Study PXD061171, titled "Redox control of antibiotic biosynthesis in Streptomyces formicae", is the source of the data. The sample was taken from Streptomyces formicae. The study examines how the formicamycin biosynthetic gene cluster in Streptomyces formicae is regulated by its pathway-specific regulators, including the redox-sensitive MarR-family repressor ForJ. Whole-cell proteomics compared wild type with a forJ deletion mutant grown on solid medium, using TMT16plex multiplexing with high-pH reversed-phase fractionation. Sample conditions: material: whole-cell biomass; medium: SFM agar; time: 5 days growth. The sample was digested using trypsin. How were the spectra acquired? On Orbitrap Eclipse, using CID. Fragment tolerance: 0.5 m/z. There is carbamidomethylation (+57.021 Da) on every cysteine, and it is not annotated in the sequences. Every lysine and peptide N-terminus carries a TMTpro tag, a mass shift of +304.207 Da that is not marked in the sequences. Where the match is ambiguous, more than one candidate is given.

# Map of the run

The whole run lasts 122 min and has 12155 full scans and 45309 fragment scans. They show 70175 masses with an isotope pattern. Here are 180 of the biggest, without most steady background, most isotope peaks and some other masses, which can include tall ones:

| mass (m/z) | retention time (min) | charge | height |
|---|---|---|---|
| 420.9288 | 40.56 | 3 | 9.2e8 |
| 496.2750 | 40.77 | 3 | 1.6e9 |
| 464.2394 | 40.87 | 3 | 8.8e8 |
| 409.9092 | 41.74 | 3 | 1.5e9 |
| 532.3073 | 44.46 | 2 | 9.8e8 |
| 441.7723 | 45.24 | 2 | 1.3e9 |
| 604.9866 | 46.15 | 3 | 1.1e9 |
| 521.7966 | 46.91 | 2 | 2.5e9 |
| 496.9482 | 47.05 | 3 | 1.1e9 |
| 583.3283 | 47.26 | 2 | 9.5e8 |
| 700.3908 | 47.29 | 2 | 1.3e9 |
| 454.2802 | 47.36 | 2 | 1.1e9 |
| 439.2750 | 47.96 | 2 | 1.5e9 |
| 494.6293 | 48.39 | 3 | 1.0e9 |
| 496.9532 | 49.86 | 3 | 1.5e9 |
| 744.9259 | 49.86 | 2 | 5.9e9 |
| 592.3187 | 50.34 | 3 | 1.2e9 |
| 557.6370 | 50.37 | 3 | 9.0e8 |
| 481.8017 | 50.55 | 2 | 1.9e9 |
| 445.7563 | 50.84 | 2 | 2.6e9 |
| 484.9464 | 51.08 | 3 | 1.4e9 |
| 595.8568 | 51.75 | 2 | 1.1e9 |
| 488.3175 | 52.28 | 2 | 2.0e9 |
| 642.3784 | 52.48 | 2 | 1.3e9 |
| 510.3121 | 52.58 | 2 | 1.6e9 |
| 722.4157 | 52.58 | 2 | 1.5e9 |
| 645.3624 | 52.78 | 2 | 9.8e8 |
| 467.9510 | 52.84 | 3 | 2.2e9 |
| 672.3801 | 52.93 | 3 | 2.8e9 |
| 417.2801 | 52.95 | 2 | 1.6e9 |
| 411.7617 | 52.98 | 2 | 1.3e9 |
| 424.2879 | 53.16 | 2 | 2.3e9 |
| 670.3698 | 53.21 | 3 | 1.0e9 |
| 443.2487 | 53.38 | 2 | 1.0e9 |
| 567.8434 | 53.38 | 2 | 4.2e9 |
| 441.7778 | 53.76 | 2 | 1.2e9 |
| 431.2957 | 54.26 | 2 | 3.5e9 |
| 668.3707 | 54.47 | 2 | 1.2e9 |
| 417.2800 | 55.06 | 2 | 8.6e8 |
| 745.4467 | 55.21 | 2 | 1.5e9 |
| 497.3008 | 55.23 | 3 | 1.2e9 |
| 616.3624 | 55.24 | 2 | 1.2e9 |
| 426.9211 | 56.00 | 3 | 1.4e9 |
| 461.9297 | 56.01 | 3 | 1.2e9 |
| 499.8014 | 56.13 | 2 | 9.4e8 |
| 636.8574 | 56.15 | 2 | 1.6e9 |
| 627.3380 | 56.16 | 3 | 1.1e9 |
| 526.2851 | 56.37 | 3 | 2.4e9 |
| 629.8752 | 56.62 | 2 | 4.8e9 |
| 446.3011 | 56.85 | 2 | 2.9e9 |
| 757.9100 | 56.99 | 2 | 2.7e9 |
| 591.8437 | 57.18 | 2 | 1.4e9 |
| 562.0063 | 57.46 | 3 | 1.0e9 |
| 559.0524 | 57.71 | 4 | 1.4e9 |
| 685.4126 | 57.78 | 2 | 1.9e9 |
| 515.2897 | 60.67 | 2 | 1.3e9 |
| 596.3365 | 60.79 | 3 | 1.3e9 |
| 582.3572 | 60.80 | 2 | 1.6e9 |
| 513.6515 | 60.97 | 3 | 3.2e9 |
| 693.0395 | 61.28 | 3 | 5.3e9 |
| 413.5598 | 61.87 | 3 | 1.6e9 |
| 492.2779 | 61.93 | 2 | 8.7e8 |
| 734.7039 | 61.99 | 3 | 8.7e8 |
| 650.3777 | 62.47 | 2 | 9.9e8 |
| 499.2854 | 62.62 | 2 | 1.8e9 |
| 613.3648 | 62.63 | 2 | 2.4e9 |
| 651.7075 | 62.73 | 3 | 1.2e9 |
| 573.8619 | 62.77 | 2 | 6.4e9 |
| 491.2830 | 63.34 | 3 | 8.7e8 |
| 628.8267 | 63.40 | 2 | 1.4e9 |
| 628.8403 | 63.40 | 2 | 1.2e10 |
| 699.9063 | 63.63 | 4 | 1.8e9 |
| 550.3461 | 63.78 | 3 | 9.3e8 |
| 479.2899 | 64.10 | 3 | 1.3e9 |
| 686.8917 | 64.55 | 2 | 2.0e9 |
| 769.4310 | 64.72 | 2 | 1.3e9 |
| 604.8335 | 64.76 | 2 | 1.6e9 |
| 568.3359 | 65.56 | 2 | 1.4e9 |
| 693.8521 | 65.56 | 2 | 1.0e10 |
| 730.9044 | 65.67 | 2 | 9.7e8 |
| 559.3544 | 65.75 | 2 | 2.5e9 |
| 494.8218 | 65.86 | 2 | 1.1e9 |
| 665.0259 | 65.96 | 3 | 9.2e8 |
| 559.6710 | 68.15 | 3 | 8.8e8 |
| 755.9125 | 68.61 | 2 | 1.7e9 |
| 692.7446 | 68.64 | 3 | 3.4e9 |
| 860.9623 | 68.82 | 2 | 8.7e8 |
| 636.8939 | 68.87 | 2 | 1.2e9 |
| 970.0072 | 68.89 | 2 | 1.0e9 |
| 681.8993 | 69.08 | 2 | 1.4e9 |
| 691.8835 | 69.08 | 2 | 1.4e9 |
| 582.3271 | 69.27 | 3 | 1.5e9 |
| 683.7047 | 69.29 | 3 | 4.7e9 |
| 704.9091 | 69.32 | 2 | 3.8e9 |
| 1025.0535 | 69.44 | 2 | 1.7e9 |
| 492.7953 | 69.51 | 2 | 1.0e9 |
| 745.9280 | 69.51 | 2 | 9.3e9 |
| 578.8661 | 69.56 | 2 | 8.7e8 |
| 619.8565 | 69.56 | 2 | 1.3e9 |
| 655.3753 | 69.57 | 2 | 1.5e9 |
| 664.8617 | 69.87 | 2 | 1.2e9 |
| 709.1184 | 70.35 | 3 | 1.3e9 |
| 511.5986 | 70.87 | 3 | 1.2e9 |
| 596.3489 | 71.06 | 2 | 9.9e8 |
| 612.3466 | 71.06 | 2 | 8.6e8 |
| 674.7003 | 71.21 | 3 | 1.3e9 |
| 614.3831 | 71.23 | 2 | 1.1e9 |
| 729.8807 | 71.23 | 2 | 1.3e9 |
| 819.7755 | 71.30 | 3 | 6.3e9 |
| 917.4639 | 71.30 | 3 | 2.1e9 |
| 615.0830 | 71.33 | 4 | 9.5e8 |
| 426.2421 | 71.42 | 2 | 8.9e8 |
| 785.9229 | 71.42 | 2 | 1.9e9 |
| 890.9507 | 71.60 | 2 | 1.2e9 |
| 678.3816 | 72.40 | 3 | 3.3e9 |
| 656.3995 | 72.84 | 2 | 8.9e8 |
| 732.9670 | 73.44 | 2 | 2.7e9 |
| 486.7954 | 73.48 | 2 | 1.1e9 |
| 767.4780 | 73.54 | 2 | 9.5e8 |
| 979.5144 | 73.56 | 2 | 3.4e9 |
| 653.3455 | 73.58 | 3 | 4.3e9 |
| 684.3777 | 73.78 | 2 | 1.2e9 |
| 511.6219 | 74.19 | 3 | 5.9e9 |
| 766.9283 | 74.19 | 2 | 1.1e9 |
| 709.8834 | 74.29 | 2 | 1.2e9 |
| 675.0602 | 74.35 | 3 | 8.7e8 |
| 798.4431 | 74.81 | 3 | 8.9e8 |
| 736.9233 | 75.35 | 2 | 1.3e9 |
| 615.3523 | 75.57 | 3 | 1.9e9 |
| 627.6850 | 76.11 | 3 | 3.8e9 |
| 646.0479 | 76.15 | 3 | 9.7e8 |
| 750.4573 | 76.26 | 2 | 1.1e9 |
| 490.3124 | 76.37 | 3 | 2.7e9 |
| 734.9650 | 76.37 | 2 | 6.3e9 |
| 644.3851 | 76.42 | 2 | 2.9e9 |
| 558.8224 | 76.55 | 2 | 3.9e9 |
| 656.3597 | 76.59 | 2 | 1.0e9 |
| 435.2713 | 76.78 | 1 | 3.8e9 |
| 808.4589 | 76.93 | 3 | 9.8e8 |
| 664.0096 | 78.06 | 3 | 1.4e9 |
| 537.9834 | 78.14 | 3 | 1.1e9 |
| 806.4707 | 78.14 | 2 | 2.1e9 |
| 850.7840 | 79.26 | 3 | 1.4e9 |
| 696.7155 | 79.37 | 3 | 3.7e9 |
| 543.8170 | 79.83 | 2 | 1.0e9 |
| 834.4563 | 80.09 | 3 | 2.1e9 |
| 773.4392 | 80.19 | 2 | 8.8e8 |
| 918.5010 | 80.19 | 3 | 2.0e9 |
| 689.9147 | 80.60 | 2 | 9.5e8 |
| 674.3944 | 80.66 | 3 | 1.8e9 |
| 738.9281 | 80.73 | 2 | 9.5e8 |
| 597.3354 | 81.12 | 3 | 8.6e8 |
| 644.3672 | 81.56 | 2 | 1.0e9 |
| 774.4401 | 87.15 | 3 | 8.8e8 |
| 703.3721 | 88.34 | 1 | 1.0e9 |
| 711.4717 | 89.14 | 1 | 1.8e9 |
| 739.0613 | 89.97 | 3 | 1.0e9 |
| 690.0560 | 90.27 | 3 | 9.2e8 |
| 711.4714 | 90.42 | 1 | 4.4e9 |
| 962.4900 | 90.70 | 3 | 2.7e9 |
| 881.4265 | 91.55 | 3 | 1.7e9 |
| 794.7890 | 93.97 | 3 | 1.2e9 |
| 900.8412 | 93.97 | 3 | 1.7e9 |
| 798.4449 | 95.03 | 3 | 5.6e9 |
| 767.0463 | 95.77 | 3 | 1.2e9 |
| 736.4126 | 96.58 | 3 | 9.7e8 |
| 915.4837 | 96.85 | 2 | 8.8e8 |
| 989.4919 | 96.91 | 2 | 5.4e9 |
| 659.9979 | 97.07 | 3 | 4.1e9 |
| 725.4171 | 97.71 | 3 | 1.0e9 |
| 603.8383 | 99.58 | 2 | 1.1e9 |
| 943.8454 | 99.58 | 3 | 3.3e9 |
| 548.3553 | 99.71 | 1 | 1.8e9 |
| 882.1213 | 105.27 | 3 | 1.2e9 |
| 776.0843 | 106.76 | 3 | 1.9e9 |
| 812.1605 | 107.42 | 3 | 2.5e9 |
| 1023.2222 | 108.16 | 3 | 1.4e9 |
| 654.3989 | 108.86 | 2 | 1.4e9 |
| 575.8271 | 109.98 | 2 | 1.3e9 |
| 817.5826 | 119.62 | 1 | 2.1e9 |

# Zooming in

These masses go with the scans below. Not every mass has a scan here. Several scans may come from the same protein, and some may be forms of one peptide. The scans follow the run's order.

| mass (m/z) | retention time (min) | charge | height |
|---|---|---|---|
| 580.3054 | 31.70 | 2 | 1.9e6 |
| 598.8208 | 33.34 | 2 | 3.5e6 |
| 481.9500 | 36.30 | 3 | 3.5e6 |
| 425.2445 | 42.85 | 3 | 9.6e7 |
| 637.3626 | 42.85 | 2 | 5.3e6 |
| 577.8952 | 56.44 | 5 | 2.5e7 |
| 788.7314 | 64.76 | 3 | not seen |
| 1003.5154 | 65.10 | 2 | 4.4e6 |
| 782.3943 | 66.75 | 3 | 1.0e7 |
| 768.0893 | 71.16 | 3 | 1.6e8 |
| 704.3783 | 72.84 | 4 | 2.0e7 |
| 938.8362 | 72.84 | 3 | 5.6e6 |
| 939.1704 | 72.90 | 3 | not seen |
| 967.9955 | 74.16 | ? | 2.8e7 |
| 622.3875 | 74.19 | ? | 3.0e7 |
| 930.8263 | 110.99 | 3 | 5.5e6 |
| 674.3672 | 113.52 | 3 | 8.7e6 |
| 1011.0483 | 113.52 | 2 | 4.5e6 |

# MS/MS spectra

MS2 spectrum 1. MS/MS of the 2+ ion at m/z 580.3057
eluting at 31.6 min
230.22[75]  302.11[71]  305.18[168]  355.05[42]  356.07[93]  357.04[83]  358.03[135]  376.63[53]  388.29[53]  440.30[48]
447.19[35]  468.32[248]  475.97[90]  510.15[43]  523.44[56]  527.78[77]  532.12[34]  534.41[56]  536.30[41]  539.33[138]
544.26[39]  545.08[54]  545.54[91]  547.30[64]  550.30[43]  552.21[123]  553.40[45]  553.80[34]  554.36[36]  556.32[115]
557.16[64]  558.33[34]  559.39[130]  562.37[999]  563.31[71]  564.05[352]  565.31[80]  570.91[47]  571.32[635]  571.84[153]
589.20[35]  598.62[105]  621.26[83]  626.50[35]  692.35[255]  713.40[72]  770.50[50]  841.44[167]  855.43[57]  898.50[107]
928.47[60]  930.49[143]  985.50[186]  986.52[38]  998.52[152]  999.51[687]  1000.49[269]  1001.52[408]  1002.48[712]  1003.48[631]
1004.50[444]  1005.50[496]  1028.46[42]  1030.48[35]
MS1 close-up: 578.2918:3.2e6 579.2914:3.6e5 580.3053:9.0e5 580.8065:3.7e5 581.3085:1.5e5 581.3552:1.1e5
Peak labels:
y5+: 447.19
y6+ +S: 534.41
y7+ +S: 621.26
y8+ +A: 692.35
b1+ +Y: 468.32
b2+ +A: 539.33
b3+ +S: 626.50
b4+ +S: 713.40
b5+ +G: 770.50
b6+ +A: 841.44
b7+ +G: 898.50
b8+ +S: 985.50
a1+: 440.30
precursor-H2O++: 571.32
b8+ M+1: 986.52
Candidate: YASSGAGSR (99%)
From: Transcriptional regulator (KY5_1027c, A0A291Q3I2)

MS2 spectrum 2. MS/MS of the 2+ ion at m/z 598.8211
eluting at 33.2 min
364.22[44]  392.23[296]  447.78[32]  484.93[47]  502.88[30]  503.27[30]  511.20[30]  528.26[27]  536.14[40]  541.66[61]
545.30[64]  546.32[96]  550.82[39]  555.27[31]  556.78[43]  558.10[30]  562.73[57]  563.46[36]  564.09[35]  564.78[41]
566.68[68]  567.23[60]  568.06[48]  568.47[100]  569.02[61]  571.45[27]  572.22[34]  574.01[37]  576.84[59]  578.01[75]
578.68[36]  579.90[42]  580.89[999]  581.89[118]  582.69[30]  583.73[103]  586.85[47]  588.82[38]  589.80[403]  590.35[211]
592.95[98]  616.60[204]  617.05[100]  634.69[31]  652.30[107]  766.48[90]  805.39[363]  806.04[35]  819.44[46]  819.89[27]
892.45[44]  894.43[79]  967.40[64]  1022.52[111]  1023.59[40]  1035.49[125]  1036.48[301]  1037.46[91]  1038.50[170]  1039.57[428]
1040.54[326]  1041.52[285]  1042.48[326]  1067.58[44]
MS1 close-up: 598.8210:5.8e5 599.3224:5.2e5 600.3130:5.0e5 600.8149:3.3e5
Peak labels:
y4+: 545.30
y6+ +PY: 805.39
b1+ +S: 392.23
b3+ +PY: 652.30
b4+ +N: 766.48
b5+ +Q: 894.43
b6+ +Q: 1022.52
y4-NH3+: 528.26
a1+: 364.22
precursor-H2O++: 589.80
b6+ M+1: 1023.59
Candidate: SPYNQQR (90%)
From: Chromosomal replication initiator protein DnaA (dnaA, A0A291QBA1)

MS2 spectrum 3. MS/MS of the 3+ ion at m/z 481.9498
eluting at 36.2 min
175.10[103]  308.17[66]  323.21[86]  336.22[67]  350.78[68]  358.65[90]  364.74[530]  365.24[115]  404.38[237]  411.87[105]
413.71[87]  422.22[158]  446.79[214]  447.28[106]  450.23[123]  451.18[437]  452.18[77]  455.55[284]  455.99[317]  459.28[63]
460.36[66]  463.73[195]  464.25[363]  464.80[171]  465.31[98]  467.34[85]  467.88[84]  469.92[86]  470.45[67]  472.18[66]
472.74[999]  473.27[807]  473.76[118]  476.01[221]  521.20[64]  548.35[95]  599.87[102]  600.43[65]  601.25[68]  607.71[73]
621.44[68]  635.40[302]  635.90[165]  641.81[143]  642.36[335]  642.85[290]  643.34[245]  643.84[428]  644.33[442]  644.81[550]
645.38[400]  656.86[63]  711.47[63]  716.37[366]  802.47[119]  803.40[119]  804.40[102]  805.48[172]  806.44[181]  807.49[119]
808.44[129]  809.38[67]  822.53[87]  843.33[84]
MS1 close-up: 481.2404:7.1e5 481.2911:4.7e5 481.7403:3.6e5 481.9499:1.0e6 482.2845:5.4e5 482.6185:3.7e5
Peak labels:
y1+ +R: 175.10
y6+: 548.35
y8+ +PA: 716.37
y8++: 358.65
y10++ +AR: 472.74
b1+ +V: 404.38
b4++ +PAR: 364.74
b10++: 599.87
b11++ +A: 635.40
y5-H2O+: 459.28
y5-NH3+: 460.36
y7-H2O+: 601.25
b4-NH3+: 711.47
b5-NH3+: 808.44
a2+: 473.27
b5-NH3+ M+1: 809.38
Candidate: VPARPAAGSSAR (95%)
From: DUF6314 domain-containing protein (KY5_1379, A0A291Q4G7)

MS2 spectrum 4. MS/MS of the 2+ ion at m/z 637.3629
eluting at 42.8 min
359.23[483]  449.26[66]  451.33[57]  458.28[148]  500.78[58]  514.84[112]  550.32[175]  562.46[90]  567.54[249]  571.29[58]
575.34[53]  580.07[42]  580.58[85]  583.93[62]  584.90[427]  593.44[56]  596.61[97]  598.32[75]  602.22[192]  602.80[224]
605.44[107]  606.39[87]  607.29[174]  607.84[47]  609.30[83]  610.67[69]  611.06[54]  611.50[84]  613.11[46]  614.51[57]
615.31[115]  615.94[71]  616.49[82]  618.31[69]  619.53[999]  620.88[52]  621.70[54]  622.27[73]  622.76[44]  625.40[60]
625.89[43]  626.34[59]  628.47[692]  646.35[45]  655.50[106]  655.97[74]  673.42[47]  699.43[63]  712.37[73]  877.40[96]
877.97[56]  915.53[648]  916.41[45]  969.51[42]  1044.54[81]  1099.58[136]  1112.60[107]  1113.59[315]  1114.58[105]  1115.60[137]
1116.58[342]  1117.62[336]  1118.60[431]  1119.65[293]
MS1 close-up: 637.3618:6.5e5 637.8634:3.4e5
Peak labels:
y3+ +IAR: 359.23
y5+ +TD: 575.34
y6+ +H: 712.37
b2+ +GS: 449.26
b3+ +L: 562.46
b4+ +H: 699.43
b6+ +TD: 915.53
b6++: 458.28
b7++ +I: 514.84
b8+ +A: 1099.58
b8++: 550.32
precursor-H2O++: 628.47
b6+ M+1: 916.41
Candidate: GSLHTDIAR (99%)
From: Putative dipeptidase (KY5_3220c, A0A291Q9J8)

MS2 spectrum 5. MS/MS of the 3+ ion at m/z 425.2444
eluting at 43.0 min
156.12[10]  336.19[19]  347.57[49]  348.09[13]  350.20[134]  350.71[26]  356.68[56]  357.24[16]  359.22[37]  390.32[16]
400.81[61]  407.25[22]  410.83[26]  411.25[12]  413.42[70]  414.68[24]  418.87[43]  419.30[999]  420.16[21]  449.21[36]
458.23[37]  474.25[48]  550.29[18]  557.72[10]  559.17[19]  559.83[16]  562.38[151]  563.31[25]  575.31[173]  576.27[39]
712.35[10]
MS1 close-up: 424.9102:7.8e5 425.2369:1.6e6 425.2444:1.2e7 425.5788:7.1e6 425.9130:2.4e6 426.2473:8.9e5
Same neutral mass as scan 4, at another charge and at about the same time. Shared peaks include that scan's b2+, b3+, b6++, y3+, y5+ and y6+.
Peak labels:
y3+ +IAR: 359.22
y4+ +D: 474.25
y5+ +T: 575.31
y6+ +H: 712.35
y6++: 356.68
y7++ +L: 413.42
b2+ +GS: 449.21
b3+ +L: 562.38
b4++ +H: 350.20
b5++ +T: 400.81
b6++ +D: 458.23
precursor-H2O+++: 419.30
b3+ M+1: 563.31
y5+ M+1: 576.27
Candidate: GSLHTDIAR (99%)
From: Putative dipeptidase (KY5_3220c, A0A291Q9J8)

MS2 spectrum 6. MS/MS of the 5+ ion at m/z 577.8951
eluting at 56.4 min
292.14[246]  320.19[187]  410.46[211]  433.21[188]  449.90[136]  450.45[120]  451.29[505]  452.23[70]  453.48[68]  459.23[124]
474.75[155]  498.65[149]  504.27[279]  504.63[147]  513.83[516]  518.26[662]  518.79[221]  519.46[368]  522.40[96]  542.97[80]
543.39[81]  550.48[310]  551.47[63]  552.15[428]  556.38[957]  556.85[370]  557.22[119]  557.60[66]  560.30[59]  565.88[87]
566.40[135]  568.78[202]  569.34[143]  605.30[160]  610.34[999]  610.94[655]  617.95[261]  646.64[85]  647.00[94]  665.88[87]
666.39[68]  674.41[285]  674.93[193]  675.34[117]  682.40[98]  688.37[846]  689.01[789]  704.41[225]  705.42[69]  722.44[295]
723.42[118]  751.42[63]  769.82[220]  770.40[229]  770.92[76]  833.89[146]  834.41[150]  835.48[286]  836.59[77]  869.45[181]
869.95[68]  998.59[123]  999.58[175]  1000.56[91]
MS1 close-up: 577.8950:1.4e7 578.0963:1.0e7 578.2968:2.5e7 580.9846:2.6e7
Peak labels:
y1+ +K: 451.29
y2+ +A: 522.40
y3+ +C: 682.40
y4++ +H: 410.46
y5++ +E: 474.75
y6++ +S: 518.26
y8++ +AI: 610.34
y9++ +Q: 674.41
b9++: 688.37
b10++ +Y: 769.82
b10+++: 513.83
b11++ +Q: 834.41
b11+++: 556.38
b12++ +A: 869.45
y2-H2O+ or y10+++: 504.27
y1+ M+1: 452.23
Candidate: HRVEFGESEYQAISEHCAK (98%)
From: N-acetylneuraminate synthase (KY5_4998, A0A291QES1)

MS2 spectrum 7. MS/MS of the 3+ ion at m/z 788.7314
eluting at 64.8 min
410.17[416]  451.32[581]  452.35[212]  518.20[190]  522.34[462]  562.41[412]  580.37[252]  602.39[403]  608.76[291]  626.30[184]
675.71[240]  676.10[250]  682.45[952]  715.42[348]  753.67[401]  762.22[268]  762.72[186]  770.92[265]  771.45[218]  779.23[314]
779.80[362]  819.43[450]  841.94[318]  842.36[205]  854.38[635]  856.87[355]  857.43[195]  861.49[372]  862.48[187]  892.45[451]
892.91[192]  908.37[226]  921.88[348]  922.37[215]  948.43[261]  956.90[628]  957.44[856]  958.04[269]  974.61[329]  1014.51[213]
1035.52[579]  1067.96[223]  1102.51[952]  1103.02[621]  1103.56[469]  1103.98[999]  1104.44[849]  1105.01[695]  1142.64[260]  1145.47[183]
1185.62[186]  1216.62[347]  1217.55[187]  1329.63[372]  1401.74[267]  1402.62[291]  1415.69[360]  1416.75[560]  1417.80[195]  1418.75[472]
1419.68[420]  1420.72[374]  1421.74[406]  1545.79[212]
Against scan 6, this peptide measures about 521.27 Da lighter. Recurring here: that scan's y1+, y2+, y3+ and y6++. Shifted by that mass, divided by the ion's charge: that scan's b12++ to 608.76 (b8++ here).
Peak labels:
y1+ +K: 451.32
y2+ +A: 522.34
y3+ +C: 682.45
y4+ +H: 819.43
y6+ +SE: 1035.52
y6++: 518.20
y14++: 956.90
b5+: 854.38
b7+ +YQ: 1145.47
b8+ +A: 1216.62
b8++: 608.76
b9+ +I: 1329.63
b10+ +S: 1416.75
b11+ +E: 1545.79
b12++ +H: 841.94
b13++ +C: 921.88
y5+ or b14-H2O++: 948.43
b8+ M+1: 1217.55
b10+ M+1: 1417.80
Candidate: FGESEYQAISEHCAK (99%)
From: N-acetylneuraminate synthase (KY5_4998, A0A291QES1)

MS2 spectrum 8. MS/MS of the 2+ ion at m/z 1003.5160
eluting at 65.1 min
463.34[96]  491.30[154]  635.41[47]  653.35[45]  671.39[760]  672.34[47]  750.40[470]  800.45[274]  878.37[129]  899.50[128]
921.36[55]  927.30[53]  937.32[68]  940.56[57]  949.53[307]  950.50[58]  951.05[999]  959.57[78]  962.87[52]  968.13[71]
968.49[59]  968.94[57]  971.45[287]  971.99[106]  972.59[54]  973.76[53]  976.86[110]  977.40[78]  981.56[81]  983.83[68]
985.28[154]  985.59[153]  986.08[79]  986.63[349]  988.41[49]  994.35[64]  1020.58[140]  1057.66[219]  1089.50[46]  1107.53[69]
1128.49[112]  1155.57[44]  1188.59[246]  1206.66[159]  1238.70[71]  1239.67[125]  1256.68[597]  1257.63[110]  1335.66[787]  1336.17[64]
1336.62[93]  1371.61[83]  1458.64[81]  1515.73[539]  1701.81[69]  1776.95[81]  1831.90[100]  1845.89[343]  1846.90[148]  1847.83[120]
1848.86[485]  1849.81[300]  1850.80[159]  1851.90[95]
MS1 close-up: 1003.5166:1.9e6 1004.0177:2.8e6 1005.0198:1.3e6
Peak labels:
y6+: 671.39
y7+ +E: 800.45
y8+ +V: 899.50
y9+ +S: 986.63
y10+ +A: 1057.66
y11+ +A: 1128.49
y12+ +Q: 1256.68
y13+ +D: 1371.61
y14+ +S: 1458.64
y15+ +G: 1515.73
b1+ +W: 491.30
b3+ +GS: 635.41
b4+ +D: 750.40
b5+ +Q: 878.37
b6+ +A: 949.53
b7+ +A: 1020.58
b8+ +S: 1107.53
b9+ +V: 1206.66
b10+ +E: 1335.66
b15+: 1831.90
y6-H2O+: 653.35
y9-H2O+: 968.49
y12-H2O+: 1238.70
y12-NH3+: 1239.67
b8-H2O+: 1089.50
b9-H2O+: 1188.59
a1+: 463.34
a6+: 921.36
y6+ M+1: 672.34
b6+ M+1: 950.50
y12+ M+1: 1257.63
Candidate: WGSDQAASVEPQGLTR (99%)
From: N-acetylneuraminate synthase (KY5_4998, A0A291QES1)

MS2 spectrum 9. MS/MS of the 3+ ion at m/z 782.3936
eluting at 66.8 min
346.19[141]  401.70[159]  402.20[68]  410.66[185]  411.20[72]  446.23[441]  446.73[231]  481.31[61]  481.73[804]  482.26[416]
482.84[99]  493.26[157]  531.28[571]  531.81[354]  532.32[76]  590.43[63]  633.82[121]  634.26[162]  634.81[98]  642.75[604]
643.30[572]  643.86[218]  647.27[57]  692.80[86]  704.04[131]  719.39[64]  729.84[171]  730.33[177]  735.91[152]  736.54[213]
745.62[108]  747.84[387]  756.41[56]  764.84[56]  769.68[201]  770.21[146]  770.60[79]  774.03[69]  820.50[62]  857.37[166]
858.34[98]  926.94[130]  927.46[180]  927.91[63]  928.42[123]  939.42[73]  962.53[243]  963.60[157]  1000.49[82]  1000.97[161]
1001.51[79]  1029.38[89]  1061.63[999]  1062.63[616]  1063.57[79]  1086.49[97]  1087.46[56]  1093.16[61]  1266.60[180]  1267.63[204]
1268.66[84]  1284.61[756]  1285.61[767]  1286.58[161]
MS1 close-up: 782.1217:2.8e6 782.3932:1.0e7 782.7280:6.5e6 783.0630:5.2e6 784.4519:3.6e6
Peak labels:
y3+ +GNR: 346.19
y4+ +F: 493.26
y6+ +NY: 770.21
y7+ +S: 857.37
y10+ +GTA: 1086.49
y12+ +PT: 1284.61
y12++: 642.75
y13++ +V: 692.80
b3+ +AVD: 590.43
b5+ +TE: 820.50
b6++ +A: 446.23
b7+ +A: 962.53
b7++: 481.73
b8+ +V: 1061.63
b8++: 531.28
b17++: 1000.97
y12-NH3+: 1267.63
y12-H2O++: 633.82
b13-H2O++: 735.91
b16++ or y18-H2O++: 926.94
y9+ or b18++: 1029.38
y7+ M+1: 858.34
b7+ M+1: 963.60
b8+ M+1: 1062.63
y10+ M+1: 1087.46
y12-NH3+ M+1: 1268.66
y12+ M+1: 1285.61
Candidate: AVDTEAAVPTGTASNYFGNR (99%)
From: Transcriptional regulator, TetR family (KY5_1568c, A0A291Q509)

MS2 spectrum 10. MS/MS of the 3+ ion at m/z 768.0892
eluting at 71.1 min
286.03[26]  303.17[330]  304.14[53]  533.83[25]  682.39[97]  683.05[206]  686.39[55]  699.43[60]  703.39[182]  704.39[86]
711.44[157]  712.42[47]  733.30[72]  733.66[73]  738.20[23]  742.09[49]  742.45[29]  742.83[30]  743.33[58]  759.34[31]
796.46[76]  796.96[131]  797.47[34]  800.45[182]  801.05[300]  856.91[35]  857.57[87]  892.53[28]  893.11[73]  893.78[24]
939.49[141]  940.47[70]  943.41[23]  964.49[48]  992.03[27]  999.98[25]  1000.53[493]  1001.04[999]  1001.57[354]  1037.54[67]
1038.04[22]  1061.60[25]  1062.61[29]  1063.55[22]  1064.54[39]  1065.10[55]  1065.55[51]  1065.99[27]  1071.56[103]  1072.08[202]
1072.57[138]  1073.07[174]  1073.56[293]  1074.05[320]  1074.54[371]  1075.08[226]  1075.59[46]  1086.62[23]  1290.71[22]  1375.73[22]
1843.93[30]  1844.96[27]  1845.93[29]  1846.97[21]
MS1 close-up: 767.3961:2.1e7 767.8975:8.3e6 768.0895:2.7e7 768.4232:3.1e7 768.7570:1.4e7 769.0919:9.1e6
Peak labels:
y2+ +QR: 303.17
y6+: 703.39
y9++ +KLD: 682.39
b4+: 711.44
b6+ +ID: 939.49
b8++ +KL: 742.83
b10++ +DI: 856.91
b11++ +A: 892.53
b13++ +TD: 1001.04
b14++ +Q: 1064.54
b9++ or y7-H2O+: 800.45
y6+ M+1: 704.39
b4+ M+1: 712.42
b6+ M+1: 940.47
Candidate: AGYDIDKLDIATDQR (99%)
From: Putative dipeptidase (KY5_3220c, A0A291Q9J8)

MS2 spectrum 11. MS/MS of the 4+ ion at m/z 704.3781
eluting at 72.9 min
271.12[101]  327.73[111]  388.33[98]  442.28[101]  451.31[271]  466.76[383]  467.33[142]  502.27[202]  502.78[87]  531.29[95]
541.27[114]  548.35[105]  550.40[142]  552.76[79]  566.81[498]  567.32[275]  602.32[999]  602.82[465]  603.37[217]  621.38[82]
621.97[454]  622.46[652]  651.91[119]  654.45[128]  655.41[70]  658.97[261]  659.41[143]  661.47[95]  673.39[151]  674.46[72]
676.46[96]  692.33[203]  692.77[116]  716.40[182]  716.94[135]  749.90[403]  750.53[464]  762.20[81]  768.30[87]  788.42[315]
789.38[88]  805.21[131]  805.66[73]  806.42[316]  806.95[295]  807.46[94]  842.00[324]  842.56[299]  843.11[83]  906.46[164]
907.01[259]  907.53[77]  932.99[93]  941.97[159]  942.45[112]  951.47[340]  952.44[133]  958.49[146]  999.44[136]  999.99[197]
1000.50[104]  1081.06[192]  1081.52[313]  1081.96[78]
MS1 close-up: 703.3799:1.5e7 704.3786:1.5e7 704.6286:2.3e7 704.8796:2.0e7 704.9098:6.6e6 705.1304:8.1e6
Peak labels:
y5+: 531.29
y6+ +A: 602.32
y7+ +A: 673.39
y8+ +D: 788.42
y9+ +Y: 951.47
y10++ +K: 692.33
y11++ +D: 749.90
y12++ +L: 806.42
y13++ +A: 842.00
y14++ +E: 906.46
y15++ +A: 941.97
y16++ +D: 999.99
y17++ +Y: 1081.52
b1+ +H: 442.28
b2+ +V: 541.27
b3+ +L: 654.45
b3++: 327.73
b5++ +YD: 466.76
b6++ +A: 502.27
b7++ +E: 566.81
b9++ +AL: 658.97
b10++ +D: 716.40
y3-H2O+ or b2++: 271.12
b11+++ or y15-H2O+++: 622.46
b11++ or y15-H2O++: 932.99
y7+ M+1: 674.46
y8+ M+1: 789.38
y9+ M+1: 952.44
Candidate: HVLYDAEALDKYDAAEIGGR (99%)
From: Helix-turn-helix domain-containing protein (KY5_2583, A0A291Q794)

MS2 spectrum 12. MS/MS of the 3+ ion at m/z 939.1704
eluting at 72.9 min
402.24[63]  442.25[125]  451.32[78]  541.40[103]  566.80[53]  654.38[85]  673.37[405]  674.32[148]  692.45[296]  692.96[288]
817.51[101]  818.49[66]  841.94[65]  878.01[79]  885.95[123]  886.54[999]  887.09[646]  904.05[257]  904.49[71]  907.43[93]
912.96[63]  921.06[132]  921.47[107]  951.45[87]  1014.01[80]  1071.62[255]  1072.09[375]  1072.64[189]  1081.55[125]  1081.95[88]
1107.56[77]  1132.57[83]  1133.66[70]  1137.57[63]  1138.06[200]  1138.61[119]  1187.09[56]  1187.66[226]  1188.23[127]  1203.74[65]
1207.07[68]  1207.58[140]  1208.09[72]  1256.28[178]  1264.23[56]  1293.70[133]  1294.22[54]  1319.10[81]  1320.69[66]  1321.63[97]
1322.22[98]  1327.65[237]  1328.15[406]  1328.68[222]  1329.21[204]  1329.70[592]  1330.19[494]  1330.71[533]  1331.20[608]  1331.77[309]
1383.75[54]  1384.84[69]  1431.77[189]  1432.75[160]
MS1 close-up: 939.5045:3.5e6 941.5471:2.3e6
Peak labels:
y4+: 402.24
y7+ +AAE: 673.37
y9+ +YD: 951.45
y10+ +K: 1383.75
y10++: 692.45
y13++ +ALD: 841.94
y18++: 1138.06
y19++ +V: 1187.09
b1+ +H: 442.25
b2+ +V: 541.40
b3+ +L: 654.38
b4+ +Y: 817.51
b7+ +DAE: 1132.57
b7++: 566.80
b8+ +A: 1203.74
b10+ +LD: 1431.77
b12++ +KY: 1014.01
b13++ +D: 1071.62
b16++ +AAE: 1207.58
b19++ +IGG: 1320.69
a5+: 904.49
y7+ M+1: 674.32
b4+ M+1: 818.49
b7+ M+1: 1133.66
b10+ M+1: 1432.75
Candidate: HVLYDAEALDKYDAAEIGGR isolated at M+1 (99%)
From: Helix-turn-helix domain-containing protein (KY5_2583, A0A291Q794)

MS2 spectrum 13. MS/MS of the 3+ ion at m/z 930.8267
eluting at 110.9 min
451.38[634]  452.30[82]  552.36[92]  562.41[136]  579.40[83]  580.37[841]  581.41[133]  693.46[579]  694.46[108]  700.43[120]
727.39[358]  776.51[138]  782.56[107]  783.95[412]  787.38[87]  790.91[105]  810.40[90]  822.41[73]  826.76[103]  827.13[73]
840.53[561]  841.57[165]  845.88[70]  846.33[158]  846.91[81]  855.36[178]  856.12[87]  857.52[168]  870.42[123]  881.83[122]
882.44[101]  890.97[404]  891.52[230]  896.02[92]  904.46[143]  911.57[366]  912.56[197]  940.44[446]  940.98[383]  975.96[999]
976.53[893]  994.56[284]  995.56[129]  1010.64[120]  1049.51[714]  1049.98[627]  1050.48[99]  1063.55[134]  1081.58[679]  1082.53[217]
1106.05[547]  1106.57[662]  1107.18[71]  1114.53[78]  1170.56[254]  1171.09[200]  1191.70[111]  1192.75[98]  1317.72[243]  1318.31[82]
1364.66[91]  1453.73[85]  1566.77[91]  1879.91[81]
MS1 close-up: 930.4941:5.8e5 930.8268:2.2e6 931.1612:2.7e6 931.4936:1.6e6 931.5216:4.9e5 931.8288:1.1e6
Peak labels:
y1+ +K: 451.38
y2+ +E: 580.37
y3+ +L: 693.46
y4+ +F: 840.53
y5+ +A: 911.57
y6+ +V: 1010.64
b4+: 776.51
b6+ +FA: 994.56
b9+ +SPW: 1364.66
b11++ +DT: 790.91
b13++ +EA: 890.97
b14+ +V: 1879.91
b14++: 940.44
b15++ +A: 975.96
b16++ +F: 1049.51
b17++ +L: 1106.05
b18++ +E: 1170.56
y4-H2O+: 822.41
b7-H2O+: 1063.55
a3+ or y2-H2O+: 562.41
b12-H2O++ or y12-H2O++: 846.33
b12++ or y12++: 855.36
b7+ or y7+: 1081.58
y1+ M+1: 452.30
y2+ M+1: 581.41
y3+ M+1: 694.46
y4+ M+1: 841.57
y5+ M+1: 912.56
b6+ M+1: 995.56
Candidate: GIDWFASPWDTEAVAFLEK (99%)
From: N-acetylneuraminate synthase (KY5_4998, A0A291QES1)

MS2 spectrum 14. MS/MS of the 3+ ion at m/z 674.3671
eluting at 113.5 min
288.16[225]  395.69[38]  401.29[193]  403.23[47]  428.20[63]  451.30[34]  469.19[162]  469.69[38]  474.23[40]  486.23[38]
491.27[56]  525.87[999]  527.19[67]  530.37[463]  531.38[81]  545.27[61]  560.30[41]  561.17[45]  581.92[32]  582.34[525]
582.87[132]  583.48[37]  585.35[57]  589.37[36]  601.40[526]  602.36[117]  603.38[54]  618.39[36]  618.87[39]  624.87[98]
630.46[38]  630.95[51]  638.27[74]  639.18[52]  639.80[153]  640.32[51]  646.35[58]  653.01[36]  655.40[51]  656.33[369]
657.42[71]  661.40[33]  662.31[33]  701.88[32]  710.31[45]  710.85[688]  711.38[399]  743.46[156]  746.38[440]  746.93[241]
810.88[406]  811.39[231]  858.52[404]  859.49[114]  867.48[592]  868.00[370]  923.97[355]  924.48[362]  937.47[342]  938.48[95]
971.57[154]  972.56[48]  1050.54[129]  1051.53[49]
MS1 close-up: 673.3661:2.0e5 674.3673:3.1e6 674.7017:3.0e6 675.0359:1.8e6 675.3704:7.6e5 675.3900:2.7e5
Peak labels:
y2+ +LR: 288.16
y3+ +L: 401.29
y4+ +E: 530.37
y5+ +A: 601.40
y7+ +AA: 743.46
y8+ +D: 858.52
y9+ +L: 971.57
y9++: 486.23
b1+ +W: 491.27
b5+: 937.47
b6+ +I: 1050.54
b7++ +L: 582.34
b8++ +D: 639.80
b10++ +AA: 710.85
b11++ +A: 746.38
b12++ +E: 810.88
b13++ +L: 867.48
b14++ +L: 924.48
y6-NH3+: 655.40
b2-H2O+: 560.30
b3-H2O+: 661.40
b10-H2O++: 701.88
y4+ M+1: 531.38
y5+ M+1: 602.36
y8+ M+1: 859.49
b5+ M+1: 938.48
y9+ M+1: 972.56
b6+ M+1: 1051.53
Candidate: WSTEEILDAAAELLR (99%)
From: Transcriptional regulator (KY5_1027c, A0A291Q3I2)

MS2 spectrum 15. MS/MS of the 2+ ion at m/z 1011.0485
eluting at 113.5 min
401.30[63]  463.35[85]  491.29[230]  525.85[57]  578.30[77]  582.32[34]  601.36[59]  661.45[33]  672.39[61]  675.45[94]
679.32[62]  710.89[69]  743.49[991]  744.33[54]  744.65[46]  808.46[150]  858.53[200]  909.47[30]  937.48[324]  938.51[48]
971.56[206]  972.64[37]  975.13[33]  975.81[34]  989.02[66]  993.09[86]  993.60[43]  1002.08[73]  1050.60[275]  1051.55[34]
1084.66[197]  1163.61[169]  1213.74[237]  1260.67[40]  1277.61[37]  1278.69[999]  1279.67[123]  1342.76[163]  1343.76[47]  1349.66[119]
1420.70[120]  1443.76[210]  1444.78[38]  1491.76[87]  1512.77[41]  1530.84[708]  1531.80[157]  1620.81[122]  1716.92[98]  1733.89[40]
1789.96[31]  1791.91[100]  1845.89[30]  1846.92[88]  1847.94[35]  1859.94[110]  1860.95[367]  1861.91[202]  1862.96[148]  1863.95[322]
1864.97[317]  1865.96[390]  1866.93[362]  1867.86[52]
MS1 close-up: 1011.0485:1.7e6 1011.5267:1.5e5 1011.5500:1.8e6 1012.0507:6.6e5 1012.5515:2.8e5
The same neutral mass as scan 14, in a different charge state and at about the same time. Shared peaks include scan 14's b1+, b5+, b6+, y3+, y5+, y7+, y8+ and y9+.
Peak labels:
y3+ +LLR: 401.30
y5+ +AE: 601.36
y6+ +A: 672.39
y7+ +A: 743.49
y8+ +D: 858.53
y9+ +L: 971.56
y10+ +I: 1084.66
y11+ +E: 1213.74
y12+ +E: 1342.76
y13+ +T: 1443.76
y14+ +S: 1530.84
b1+ +W: 491.29
b2+ +S: 578.30
b3+ +T: 679.32
b4+ +E: 808.46
b5+ +E: 937.48
b6+ +I: 1050.60
b7+ +L: 1163.61
b8+ +D: 1278.69
b9+ +A: 1349.66
b10+ +A: 1420.70
b11+ +A: 1491.76
b12+ +E: 1620.81
b13+ +L: 1733.89
b14+ +L: 1846.92
y14-H2O+: 1512.77
b3-H2O+: 661.45
b8-H2O+: 1260.67
b13-NH3+: 1716.92
a1+: 463.35
a5+: 909.47
precursor-H2O++: 1002.08
y7+ M+1: 744.33
b5+ M+1: 938.51
y9+ M+1: 972.64
b6+ M+1: 1051.55
b8+ M+1: 1279.67
y12+ M+1: 1343.76
y13+ M+1: 1444.78
y14+ M+1: 1531.80
b14+ M+1: 1847.94
Candidate: WSTEEILDAAAELLR (99%)
From: Transcriptional regulator (KY5_1027c, A0A291Q3I2)

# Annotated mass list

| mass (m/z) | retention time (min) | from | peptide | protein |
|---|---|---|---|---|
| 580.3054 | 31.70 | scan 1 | YASSGAGSR | Transcriptional regulator (A0A291Q3I2) |
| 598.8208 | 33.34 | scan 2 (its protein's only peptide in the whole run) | SPYNQQR | dnaA (rests on one peptide) |
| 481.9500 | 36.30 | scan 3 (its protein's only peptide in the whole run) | VPARPAAGSSAR | DUF6314 domain-containing protein (A0A291Q4G7) (rests on one peptide) |
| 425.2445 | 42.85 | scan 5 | GSLHTDIAR | Putative dipeptidase (A0A291Q9J8) |
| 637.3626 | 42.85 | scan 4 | GSLHTDIAR | Putative dipeptidase (A0A291Q9J8) |
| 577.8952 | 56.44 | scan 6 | HRVEFGESEYQAISEHCAK | N-acetylneuraminate synthase (A0A291QES1) |
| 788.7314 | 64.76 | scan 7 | FGESEYQAISEHCAK | N-acetylneuraminate synthase (A0A291QES1) |
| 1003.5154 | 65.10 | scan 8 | WGSDQAASVEPQGLTR | N-acetylneuraminate synthase (A0A291QES1) |
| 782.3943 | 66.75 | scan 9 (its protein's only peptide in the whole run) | AVDTEAAVPTGTASNYFGNR | Transcriptional regulator, TetR family (A0A291Q509) (rests on one peptide) |
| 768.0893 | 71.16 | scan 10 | AGYDIDKLDIATDQR | Putative dipeptidase (A0A291Q9J8) |
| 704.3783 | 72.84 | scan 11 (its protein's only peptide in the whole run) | HVLYDAEALDKYDAAEIGGR | Helix-turn-helix domain-containing protein (A0A291Q794) (rests on one peptide) |
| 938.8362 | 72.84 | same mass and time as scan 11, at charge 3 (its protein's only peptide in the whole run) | HVLYDAEALDKYDAAEIGGR | Helix-turn-helix domain-containing protein (A0A291Q794) (rests on one peptide) |
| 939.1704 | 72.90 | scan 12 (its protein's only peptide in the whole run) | HVLYDAEALDKYDAAEIGGR isolated at M+1 | Helix-turn-helix domain-containing protein (A0A291Q794) (rests on one peptide) |
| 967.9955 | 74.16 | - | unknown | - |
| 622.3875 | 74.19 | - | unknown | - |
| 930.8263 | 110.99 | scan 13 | GIDWFASPWDTEAVAFLEK | N-acetylneuraminate synthase (A0A291QES1) |
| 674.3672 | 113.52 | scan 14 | WSTEEILDAAAELLR | Transcriptional regulator (A0A291Q3I2) |
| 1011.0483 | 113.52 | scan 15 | WSTEEILDAAAELLR | Transcriptional regulator (A0A291Q3I2) |

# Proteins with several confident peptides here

- Scans 1, 14 and 15: 2 peptides of Transcriptional regulator (KY5_1027c, A0A291Q3I2). These scans cover residues 7-21 and 104-112 of its 227 residues.
- Scans 4, 5 and 10: 2 peptides of Putative dipeptidase (KY5_3220c, A0A291Q9J8). These scans cover residues 31-54 of its 394 residues.
- Scans 6, 7, 8 and 13: 4 peptides of N-acetylneuraminate synthase (KY5_4998, A0A291QES1). These scans cover residues 93-111, 113-131 and 251-266 of its 316 residues.